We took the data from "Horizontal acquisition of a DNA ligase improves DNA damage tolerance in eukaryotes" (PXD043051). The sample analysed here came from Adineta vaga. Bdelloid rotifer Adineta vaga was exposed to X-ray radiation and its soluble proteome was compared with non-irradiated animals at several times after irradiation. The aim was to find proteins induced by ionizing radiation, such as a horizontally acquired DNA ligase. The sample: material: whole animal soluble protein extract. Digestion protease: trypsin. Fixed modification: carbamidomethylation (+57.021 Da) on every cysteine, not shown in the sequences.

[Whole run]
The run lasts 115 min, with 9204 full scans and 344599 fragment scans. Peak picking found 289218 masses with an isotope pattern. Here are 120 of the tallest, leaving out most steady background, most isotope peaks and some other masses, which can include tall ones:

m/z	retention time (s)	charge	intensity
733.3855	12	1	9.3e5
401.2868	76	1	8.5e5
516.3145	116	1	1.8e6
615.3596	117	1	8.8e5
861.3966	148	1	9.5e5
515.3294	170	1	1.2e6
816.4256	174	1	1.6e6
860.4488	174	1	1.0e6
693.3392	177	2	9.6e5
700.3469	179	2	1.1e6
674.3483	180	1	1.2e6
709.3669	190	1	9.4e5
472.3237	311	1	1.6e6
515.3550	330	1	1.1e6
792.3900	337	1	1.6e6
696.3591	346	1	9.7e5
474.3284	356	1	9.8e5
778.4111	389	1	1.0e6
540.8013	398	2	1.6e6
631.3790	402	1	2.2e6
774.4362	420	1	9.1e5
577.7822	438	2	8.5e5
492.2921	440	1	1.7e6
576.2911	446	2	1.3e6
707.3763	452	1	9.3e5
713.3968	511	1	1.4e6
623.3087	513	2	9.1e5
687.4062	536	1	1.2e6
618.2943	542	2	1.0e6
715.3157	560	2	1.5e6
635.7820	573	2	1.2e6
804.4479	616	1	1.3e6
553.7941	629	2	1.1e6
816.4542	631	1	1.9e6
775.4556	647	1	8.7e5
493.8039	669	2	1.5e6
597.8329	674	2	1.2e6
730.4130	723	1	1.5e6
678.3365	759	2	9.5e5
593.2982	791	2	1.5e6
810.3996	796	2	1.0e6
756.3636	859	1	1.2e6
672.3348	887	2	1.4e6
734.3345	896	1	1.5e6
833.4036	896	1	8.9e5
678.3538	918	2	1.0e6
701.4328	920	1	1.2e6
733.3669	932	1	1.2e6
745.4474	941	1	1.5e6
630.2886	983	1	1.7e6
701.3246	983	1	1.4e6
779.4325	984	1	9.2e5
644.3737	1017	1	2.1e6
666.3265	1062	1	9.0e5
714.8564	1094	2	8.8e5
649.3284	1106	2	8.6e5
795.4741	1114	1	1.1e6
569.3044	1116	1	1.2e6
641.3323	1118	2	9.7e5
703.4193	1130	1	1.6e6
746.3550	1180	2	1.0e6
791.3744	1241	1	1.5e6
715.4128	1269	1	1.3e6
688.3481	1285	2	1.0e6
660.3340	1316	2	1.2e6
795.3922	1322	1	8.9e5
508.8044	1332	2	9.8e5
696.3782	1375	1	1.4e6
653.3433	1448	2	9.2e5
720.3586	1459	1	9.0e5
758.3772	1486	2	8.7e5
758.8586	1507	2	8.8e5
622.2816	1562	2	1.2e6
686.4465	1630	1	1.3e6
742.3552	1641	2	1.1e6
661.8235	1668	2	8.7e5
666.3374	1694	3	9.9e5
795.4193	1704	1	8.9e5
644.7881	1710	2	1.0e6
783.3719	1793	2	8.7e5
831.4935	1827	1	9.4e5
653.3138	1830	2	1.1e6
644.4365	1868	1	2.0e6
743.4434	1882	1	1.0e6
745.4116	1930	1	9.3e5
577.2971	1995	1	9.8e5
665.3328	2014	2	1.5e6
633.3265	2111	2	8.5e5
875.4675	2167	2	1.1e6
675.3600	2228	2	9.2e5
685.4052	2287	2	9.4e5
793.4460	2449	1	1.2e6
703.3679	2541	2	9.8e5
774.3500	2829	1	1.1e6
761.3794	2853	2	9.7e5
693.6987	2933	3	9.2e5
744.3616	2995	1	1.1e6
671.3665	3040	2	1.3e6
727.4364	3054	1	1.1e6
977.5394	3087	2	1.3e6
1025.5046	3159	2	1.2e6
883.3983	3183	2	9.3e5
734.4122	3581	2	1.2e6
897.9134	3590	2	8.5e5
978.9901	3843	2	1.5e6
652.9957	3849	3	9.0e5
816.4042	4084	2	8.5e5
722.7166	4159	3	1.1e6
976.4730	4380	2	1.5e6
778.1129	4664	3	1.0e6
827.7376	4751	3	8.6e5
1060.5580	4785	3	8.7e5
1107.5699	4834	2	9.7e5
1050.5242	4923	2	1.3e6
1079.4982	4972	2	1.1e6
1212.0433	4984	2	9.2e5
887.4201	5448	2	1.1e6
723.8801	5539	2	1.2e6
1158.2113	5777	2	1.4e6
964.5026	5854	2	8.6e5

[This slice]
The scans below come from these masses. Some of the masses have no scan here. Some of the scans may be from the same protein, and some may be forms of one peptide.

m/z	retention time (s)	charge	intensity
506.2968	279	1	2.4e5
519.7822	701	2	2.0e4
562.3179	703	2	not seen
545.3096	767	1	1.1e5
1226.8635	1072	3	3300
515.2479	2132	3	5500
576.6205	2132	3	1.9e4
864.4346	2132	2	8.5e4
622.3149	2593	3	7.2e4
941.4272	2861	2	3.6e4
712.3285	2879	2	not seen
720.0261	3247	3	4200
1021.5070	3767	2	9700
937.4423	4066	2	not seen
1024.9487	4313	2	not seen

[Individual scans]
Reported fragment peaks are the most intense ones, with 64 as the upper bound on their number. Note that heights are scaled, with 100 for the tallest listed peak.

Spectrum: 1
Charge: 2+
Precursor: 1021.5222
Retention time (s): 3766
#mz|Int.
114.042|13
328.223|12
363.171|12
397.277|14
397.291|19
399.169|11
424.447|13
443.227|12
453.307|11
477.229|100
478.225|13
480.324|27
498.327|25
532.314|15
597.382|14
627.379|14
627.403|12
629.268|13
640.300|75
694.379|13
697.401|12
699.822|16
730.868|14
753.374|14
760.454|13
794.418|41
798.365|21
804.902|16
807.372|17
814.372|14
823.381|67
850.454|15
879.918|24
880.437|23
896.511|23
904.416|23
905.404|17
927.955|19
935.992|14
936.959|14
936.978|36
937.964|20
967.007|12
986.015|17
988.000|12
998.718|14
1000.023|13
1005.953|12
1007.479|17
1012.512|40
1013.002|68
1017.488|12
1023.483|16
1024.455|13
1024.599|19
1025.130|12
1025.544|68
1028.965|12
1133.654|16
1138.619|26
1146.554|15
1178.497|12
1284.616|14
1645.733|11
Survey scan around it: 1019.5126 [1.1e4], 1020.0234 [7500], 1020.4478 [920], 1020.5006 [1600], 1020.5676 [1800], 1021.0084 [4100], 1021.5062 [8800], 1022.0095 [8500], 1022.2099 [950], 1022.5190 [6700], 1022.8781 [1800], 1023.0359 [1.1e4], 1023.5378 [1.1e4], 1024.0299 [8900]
Peak assignments: none
Candidates: no confident match

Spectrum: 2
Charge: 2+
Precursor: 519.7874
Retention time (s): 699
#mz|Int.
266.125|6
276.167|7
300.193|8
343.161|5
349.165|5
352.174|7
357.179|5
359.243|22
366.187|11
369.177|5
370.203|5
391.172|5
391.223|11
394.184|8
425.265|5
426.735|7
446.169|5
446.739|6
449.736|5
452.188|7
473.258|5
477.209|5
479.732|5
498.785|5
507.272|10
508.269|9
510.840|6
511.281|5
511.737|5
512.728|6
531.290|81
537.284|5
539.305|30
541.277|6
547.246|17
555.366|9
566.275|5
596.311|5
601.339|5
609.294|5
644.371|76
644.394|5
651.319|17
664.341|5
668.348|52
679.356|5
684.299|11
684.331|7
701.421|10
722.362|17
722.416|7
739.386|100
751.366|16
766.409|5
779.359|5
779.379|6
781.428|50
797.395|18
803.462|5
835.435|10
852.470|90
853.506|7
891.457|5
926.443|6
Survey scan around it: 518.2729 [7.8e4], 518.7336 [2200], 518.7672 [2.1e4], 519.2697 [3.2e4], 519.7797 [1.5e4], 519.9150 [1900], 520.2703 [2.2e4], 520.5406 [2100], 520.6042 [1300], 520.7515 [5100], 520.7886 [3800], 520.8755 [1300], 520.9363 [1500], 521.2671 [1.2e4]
Peak assignments:
b3 300.193
y6++ 370.203
y3 425.265
y7++ 426.735
int. AENH 452.188
precursor-NH3++ 511.281
y4 539.305
b6-H2O 596.311
y5-NH3 651.319
y5 668.348
y6-NH3 722.362
y6 739.386
b7 751.366
y7-NH3 835.435
y7 852.470
Candidates:
1) SVIAENHIR (fairly confident)

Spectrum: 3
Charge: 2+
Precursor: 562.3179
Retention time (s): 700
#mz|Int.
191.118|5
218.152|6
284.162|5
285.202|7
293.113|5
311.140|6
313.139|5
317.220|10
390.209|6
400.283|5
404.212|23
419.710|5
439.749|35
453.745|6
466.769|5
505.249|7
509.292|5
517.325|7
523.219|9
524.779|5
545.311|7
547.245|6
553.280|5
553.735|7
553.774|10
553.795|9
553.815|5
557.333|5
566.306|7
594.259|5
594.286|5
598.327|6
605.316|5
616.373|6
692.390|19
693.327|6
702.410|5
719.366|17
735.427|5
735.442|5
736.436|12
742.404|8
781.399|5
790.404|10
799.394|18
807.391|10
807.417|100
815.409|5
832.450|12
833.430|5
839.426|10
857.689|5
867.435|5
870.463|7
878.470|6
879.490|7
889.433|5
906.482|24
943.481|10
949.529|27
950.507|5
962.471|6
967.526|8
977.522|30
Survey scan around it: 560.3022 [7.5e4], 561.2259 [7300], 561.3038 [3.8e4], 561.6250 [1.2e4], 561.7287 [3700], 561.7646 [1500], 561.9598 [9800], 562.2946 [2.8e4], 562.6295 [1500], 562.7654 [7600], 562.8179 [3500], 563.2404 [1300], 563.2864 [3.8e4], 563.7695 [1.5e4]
Peak assignments:
y2 218.152
b2 285.202
int. YF 311.140
y3 317.220
b6++ 404.212
b7++ 453.745
a4 517.325
int. PYFD 523.219
b4 545.311
precursor-NH3++ 553.795
b5 692.390
int. PYFDVA 693.327
b6 807.417
y7 839.426
b7 906.482
y8-H2O 949.529
y8-NH3 950.507
y8 967.526
b8 977.522
Candidates:
1) RKPYFDVAK (confident)

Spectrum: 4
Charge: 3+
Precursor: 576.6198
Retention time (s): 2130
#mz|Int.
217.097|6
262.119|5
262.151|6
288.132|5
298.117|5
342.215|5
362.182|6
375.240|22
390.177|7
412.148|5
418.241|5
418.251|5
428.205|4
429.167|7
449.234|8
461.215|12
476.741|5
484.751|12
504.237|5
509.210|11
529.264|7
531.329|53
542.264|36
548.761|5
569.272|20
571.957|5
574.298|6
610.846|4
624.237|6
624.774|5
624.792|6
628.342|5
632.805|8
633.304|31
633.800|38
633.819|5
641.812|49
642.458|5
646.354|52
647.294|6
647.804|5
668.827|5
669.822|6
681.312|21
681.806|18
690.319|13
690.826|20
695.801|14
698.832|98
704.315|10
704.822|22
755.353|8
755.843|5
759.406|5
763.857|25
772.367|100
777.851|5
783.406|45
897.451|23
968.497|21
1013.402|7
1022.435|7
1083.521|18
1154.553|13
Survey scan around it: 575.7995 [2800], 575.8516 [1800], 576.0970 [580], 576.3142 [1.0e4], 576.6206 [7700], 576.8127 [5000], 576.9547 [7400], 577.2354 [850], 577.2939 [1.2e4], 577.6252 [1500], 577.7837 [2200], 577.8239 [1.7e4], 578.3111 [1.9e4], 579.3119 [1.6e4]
Peak assignments:
int. FN 262.119
y2 262.151
y3 375.240
int. FNQ 390.177
y8++ 449.234
int. FNQA 461.215
y9++ 484.751
y5 531.329
y10++ 542.264
y11-NH3++ 569.272
b5 574.298
y6-H2O 628.342
y12-H2O++ 632.805
y12-NH3++ 633.304
y12++ 641.812
y6 646.354
y13-NH3++ 690.319
y13-NH3++ isotope 690.826
y13++ 698.832
y14-NH3++ 763.857
y14++ 772.367
y7 783.406
y8 897.451
y9 968.497
y10 1083.521
y11 1154.553
Candidates:
1) AIFNQADANHDGVISR (confident)

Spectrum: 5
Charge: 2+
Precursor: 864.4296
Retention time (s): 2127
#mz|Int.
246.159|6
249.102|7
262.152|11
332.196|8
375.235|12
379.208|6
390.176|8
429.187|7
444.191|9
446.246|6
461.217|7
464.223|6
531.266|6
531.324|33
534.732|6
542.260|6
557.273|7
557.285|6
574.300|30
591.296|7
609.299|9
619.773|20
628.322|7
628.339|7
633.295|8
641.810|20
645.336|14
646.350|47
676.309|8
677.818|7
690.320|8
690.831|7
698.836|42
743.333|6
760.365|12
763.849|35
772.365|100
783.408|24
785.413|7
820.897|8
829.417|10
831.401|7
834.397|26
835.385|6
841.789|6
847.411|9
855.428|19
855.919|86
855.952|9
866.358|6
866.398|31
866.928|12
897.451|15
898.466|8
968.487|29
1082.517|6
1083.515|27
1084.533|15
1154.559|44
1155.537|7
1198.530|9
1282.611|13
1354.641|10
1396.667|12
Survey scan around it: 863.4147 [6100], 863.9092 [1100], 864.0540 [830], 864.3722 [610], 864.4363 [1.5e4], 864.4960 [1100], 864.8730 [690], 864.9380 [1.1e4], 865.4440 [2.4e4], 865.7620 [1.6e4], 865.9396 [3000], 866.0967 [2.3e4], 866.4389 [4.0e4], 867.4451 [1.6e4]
The same neutral mass as scan 4, in a different charge state and at about the same time. The peaks in common include that scan's y8, y9, y10, y10++, y11, y12++, y13++ and y14++.
Peak assignments:
y2 262.152
b3 332.196
y3 375.235
int. FNQ 390.176
b4 446.246
int. FNQA 461.217
y5 531.324
y10++ 542.260
b5-NH3 557.273
b5 574.300
y6-H2O 628.339
y12-NH3++ 633.295
y12++ 641.810
b6 645.336
y6 646.350
y13-NH3++ 690.320
y13++ 698.836
b7-NH3 743.333
b7 760.365
y14-NH3++ 763.849
y14++ 772.365
y7 783.408
b8 831.401
precursor-H2O++ 855.428
precursor-NH3++ 855.919
y8 897.451
y9 968.487
b10 1082.517
y10 1083.515
y11 1154.559
y12 1282.611
y13 1396.667
Candidates:
1) AIFNQADANHDGVISR (confident)

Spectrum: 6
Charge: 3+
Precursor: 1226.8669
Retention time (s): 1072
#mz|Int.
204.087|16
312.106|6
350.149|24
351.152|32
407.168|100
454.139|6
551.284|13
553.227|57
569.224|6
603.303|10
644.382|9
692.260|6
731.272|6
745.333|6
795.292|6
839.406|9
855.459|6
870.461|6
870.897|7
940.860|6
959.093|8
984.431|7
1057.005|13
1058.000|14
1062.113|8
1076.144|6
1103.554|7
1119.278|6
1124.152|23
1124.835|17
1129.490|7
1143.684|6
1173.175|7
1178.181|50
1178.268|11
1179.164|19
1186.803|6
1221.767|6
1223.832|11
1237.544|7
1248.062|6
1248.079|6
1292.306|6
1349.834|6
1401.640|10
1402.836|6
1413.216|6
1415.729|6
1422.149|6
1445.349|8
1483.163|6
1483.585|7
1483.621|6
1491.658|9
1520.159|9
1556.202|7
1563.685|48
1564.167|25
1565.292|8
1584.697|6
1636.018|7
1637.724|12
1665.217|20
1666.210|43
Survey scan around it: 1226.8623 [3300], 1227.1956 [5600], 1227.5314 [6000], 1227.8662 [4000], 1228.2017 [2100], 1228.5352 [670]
Peak assignments: none
Candidates: unidentified

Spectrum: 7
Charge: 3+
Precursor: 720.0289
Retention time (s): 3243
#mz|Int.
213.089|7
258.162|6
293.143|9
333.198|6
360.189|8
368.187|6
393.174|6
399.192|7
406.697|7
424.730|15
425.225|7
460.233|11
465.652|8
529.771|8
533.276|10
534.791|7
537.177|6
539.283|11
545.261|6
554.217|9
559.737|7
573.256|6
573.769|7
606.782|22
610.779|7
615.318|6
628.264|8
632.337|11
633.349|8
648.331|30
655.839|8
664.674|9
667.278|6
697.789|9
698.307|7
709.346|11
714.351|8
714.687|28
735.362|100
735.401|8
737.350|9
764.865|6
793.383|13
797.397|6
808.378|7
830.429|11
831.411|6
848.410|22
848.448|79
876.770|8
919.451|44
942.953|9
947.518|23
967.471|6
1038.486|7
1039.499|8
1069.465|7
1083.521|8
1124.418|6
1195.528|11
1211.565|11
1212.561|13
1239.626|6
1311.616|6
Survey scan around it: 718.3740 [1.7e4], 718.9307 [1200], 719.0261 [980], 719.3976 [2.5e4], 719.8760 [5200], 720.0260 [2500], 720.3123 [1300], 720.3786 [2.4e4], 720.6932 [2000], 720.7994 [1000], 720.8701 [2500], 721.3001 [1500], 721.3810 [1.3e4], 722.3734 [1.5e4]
Peak assignments:
b2-H2O 258.162
b6++ 360.189
y6++ 368.187
y7++ 424.730
b8++ 460.233
y9-H2O++ 529.771
b4 533.276
b5-NH3 615.318
b5 632.337
y5 648.331
y11++ 655.839
precursor-NH3+++ 714.351
y6 735.362
y7-H2O 830.429
y7-NH3 831.411
b7 848.410
y7 848.448
b8 919.451
y8 947.518
b10 1211.565
b10 isotope 1212.561
y10 1239.626
Candidates:
1) KFQEVSEAYEVLSDETKR (confident)

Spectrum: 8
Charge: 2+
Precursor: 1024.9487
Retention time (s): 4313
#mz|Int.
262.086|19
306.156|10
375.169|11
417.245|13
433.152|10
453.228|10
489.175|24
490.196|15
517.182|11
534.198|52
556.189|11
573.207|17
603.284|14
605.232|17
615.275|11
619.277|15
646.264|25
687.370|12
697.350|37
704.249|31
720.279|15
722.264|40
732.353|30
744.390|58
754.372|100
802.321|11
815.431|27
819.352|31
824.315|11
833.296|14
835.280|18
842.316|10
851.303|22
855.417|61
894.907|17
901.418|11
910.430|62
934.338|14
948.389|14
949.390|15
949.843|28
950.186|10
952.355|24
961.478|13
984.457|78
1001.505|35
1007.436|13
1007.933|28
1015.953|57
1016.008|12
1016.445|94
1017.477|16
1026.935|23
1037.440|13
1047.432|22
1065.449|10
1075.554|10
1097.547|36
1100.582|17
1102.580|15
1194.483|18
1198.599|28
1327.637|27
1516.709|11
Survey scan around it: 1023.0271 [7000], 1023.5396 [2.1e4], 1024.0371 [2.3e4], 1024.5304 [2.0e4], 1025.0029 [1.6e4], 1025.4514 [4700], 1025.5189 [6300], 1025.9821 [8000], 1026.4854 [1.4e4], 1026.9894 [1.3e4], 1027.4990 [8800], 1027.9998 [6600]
Peak assignments:
b2 262.086
y2 306.156
b4 433.152
y3 453.228
b5 534.198
b6-H2O 573.207
y5 697.350
b7-H2O 704.249
b7 722.264
y6 754.372
b8-H2O 833.296
b8 851.303
y7 855.417
b9-H2O 934.338
b9 952.355
y8 984.457
precursor-H2O++ 1015.953
precursor-NH3++ 1016.445
a10 1037.440
b10-H2O 1047.432
b10 1065.449
y9 1097.547
b11 1194.483
y10 1198.599
y11 1327.637
Candidates:
1) TCNGTGMETIETGPFFMR (confident)

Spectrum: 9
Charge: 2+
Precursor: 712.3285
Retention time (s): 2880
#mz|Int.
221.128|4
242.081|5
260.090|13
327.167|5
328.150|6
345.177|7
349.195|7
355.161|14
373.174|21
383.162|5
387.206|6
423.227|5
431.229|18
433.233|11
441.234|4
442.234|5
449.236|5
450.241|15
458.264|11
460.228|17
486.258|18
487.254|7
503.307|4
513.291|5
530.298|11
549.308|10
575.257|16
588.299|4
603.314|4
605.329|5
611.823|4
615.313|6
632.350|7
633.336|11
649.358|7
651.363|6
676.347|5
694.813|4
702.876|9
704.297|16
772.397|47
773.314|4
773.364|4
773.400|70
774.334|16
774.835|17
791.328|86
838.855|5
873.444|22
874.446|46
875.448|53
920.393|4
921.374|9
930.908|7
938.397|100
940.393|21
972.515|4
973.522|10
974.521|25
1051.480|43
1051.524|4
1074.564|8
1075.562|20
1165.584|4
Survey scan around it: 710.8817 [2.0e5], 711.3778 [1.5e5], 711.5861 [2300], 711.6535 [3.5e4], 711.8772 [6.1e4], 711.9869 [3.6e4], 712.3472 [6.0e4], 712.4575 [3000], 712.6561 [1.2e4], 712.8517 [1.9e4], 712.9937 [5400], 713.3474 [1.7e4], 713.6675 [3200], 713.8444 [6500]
Peak assignments:
b3-H2O 242.081
b3 260.090
a4 345.177
b4-H2O 355.161
b4 373.174
a5 458.264
y4 460.228
b5 486.258
y5 575.257
a6 605.329
b6-H2O 615.313
b6 633.336
y6 704.297
y7-H2O 773.314
y7 791.328
y8-H2O 920.393
y8-NH3 921.374
y8 938.397
y9 1051.480
Candidates:
1) DGSLLFSEDGNNR (confident)
Further peaks fit a co-eluting peptide: SLFTVTPGSEQVR, 2+, precursor 710.88. Ions: b6 649.358, y7 772.397, y8 873.444, y9 972.515

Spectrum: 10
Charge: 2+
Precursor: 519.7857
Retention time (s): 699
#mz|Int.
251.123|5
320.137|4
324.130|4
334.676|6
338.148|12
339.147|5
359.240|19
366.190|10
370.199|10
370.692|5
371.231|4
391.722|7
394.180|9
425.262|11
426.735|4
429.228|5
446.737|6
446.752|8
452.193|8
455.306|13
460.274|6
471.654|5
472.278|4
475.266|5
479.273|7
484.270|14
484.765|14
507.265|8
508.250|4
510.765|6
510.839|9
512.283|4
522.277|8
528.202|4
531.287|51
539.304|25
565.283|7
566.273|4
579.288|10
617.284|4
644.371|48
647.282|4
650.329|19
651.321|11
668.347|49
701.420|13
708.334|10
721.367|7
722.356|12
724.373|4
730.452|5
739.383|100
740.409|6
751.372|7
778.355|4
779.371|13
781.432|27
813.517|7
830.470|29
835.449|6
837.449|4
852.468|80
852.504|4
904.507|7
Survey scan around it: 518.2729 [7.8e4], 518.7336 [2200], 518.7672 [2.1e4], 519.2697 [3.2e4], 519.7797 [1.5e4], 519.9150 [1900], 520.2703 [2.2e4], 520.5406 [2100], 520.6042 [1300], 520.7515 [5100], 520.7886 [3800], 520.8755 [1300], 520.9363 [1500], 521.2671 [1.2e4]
Same precursor as scan 2 and at about the same time. Shared peaks include scan 2's b7, y3, y4, y5, y6, y6++, y7 and y7++.
Peak assignments:
y5++ 334.676
y6++ 370.199
b4 371.231
y3 425.262
y7++ 426.735
y4-NH3 522.277
y4 539.304
y5-NH3 651.321
y5 668.347
y6-H2O 721.367
y6-NH3 722.356
y6 739.383
b7 751.372
y7-NH3 835.449
y7 852.468
Candidates:
1) SVIAENHIR (fairly confident)

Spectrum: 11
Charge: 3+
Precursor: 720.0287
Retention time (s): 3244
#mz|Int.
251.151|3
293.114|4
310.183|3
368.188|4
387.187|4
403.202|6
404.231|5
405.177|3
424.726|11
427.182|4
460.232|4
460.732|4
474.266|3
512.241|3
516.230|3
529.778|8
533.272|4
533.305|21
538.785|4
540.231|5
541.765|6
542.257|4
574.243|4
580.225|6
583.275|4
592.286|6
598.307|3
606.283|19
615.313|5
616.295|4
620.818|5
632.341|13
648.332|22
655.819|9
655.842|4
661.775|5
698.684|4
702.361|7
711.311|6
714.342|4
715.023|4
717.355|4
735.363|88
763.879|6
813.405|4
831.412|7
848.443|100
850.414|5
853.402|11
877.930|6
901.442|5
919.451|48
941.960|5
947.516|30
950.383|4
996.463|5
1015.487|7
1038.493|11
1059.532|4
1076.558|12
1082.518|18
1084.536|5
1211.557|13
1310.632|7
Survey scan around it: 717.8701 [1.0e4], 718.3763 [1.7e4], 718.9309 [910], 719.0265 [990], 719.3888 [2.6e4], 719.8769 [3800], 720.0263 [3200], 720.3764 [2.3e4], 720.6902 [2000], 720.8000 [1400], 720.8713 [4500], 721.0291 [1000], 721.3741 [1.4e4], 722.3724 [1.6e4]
Same precursor as scan 7 and at about the same time. The peaks in common include that scan's b10, y5, y6, y6++, y7, y7++, y8 and y11++.
Peak assignments:
int. YE 293.114
y6++ 368.188
int. VSEA 387.187
b3 404.231
int. FQE 405.177
y7++ 424.726
b8++ 460.232
b8++ isotope 460.732
y8++ 474.266
y9-H2O++ 529.778
b4 533.272
y4 533.305
y9++ 538.785
b9++ 541.765
b10++ 606.283
b5-NH3 615.313
b5 632.341
y5 648.332
b11++ 655.819
y11++ 655.842
precursor-NH3+++ 714.342
y6-H2O 717.355
y6 735.363
y13++ 763.879
y14++ 813.405
y7-NH3 831.412
y7 848.443
y15++ 877.930
b8-H2O 901.442
b8 919.451
y16++ 941.960
y8 947.516
y17++ 1015.487
y9-NH3 1059.532
y9 1076.558
b9 1082.518
b10 1211.557
b11 1310.632
Candidates:
1) KFQEVSEAYEVLSDETKR (confident)

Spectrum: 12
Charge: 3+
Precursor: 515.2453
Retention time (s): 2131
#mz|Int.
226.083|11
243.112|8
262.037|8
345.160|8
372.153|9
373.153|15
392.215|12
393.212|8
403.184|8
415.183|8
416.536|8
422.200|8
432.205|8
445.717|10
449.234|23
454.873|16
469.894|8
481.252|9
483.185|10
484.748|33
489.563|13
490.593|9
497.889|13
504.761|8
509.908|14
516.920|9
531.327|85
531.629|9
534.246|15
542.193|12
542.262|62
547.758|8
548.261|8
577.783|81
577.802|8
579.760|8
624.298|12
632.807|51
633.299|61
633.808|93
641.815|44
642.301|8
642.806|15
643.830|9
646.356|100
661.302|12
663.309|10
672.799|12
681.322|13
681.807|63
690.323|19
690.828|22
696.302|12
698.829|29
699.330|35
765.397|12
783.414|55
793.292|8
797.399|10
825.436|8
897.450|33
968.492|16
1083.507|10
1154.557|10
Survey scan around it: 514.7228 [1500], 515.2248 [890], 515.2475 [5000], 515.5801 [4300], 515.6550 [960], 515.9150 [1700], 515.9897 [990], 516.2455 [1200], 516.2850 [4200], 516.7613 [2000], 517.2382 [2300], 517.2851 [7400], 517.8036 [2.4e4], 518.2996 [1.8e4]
Compared with scan 4, this peptide measures about 184.12 Da lighter. The two peak together, so the shorter may have broken off the longer in the ion source. Recurring here: that scan's y8++, y9, y9++, y10, y10++, y11, y12++ and y13++.
Peak assignments:
int. ADAN 372.153
b3-NH3 373.153
y7++ 392.215
y8++ 449.234
y9++ 484.748
y5 531.327
y10++ 542.262
y11++ 577.783
y12-H2O++ 632.807
y12-NH3++ 633.299
y12++ 641.815
y6 646.356
y13-NH3++ 690.323
y13-NH3++ isotope 690.828
y13++ 698.829
y13++ isotope 699.330
y7-H2O 765.397
y7 783.414
y8 897.450
y9 968.492
y10 1083.507
y11 1154.557
Candidates:
1) FNQADANHDGVISR (confident)

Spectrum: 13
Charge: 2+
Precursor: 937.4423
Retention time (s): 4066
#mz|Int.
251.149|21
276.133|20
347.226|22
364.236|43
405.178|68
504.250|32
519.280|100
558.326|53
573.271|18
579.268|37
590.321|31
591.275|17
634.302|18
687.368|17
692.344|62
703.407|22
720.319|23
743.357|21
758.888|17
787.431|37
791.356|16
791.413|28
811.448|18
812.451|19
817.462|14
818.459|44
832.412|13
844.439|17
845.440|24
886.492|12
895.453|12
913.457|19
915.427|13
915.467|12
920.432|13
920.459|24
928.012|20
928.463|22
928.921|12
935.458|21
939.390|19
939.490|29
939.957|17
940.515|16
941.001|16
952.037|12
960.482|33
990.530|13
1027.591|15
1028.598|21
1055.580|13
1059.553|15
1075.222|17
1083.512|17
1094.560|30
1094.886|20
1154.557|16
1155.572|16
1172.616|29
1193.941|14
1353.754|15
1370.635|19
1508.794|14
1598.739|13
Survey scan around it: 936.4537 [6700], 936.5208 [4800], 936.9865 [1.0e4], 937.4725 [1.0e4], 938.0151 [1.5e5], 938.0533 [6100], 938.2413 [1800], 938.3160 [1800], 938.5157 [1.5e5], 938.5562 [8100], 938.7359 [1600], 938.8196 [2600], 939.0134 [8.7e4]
Peak assignments:
b2 276.133
b3 405.178
b4 504.250
b5-H2O 573.271
y5 579.268
b5 591.275
y6 692.344
b6 720.319
b7 791.356
y7 791.413
y8 920.459
precursor-NH3++ 928.921
y9 1083.512
y10 1154.557
y12 1370.635
y14 1598.739
Candidates:
1) FQEVSEAYEVLSDETK (confident)
Further peaks fit a co-eluting peptide: LYELAIGGTAVGTGINTPK, 2+, precursor 938.02. Ions: b4 519.280, b5 590.321, b6 703.407, y8 787.431

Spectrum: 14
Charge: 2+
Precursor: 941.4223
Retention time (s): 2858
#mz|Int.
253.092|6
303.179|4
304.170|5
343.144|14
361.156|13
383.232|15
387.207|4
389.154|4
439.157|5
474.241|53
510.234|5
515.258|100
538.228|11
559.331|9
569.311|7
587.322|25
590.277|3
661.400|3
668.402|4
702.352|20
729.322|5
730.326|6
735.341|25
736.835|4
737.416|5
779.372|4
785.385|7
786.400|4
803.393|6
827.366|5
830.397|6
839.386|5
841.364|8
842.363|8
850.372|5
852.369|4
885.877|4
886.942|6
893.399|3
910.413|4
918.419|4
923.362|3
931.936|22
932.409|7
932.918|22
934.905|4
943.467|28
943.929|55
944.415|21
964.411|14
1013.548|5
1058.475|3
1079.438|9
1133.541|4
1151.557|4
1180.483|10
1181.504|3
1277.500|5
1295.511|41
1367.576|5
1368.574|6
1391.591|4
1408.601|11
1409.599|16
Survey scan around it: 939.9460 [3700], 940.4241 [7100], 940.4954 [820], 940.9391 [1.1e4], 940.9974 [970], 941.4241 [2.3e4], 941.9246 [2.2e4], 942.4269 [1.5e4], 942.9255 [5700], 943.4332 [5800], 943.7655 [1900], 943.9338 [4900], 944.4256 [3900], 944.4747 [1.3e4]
Peak assignments:
y2 303.179
b3-H2O 343.144
b3 361.156
b4 474.241
y4 515.258
y9-H2O++ 538.228
y6 735.341
y14++ 841.364
y7 850.372
precursor-H2O++ 932.409
b12 1367.576
b12 isotope 1368.574
y12 1408.601
y12 isotope 1409.599
Candidates:
1) ISCLVDTDQDGYPDQR (fairly confident)

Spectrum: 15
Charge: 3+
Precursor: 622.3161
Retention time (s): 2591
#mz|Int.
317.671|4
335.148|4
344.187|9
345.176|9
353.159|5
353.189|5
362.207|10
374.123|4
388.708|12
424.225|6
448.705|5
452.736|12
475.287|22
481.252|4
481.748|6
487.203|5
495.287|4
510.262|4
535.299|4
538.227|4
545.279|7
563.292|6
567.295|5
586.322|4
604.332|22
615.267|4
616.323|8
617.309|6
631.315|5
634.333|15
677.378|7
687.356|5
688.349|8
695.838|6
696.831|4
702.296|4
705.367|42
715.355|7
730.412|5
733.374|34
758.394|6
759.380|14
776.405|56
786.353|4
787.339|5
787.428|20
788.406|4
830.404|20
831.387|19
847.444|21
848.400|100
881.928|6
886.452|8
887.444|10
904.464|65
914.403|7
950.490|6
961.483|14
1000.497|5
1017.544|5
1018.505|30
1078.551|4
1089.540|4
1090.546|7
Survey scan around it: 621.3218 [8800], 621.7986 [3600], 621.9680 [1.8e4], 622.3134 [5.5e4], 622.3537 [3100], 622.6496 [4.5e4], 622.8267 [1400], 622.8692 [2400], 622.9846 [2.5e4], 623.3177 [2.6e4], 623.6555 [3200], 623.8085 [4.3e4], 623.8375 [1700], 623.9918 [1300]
Peak assignments: none
Candidates: unidentified

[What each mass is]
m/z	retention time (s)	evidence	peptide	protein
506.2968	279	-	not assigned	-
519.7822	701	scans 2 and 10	SVIAENHIR	VWFA domain-containing protein (A0A813NMR0)
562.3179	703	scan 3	RKPYFDVAK	EF-hand domain-containing protein (A0A814IKI7)
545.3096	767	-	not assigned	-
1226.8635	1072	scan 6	not assigned	-
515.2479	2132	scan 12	FNQADANHDGVISR	EF-hand domain-containing protein (A0A814IKI7)
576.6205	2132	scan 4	AIFNQADANHDGVISR	EF-hand domain-containing protein (A0A814IKI7)
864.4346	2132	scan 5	AIFNQADANHDGVISR	EF-hand domain-containing protein (A0A814IKI7)
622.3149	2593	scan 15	not assigned	-
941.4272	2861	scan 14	ISCLVDTDQDGYPDQR	Pyrroloquinoline quinone-dependent pyranose dehydrogenase beta-propeller domain-containing protein (A0A815PDV4)
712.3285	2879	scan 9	DGSLLFSEDGNNR	Pyrroloquinoline quinone-dependent pyranose dehydrogenase beta-propeller domain-containing protein (A0A815PDV4)
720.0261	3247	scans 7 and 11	KFQEVSEAYEVLSDETKR	Uncharacterized protein (A0A815HPL0)
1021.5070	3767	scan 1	not assigned	-
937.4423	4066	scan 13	FQEVSEAYEVLSDETK	Uncharacterized protein (A0A815HPL0)
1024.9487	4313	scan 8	TCNGTGMETIETGPFFMR	Uncharacterized protein (A0A815HPL0)

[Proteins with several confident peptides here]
- Scans 3, 4, 5 and 12: 3 peptides of EF-hand domain-containing protein (EDS130_LOCUS6000, A0A814IKI7, Adineta ricciae). These scans cover residues 147-155 and 629-644 of its 771 residues.
- Scans 7, 8, 11 and 13: 3 peptides of Uncharacterized protein (EDS130_LOCUS33512, A0A815HPL0, Adineta ricciae). These scans cover residues 119-136 and 267-284 of its 508 residues.
- Scans 9 and 14: 2 peptides of Pyrroloquinoline quinone-dependent pyranose dehydrogenase beta-propeller domain-containing protein (JYZ213_LOCUS40491, A0A815PDV4, Adineta steineri). These scans cover residues 103-118 and 396-408 of its 453 residues.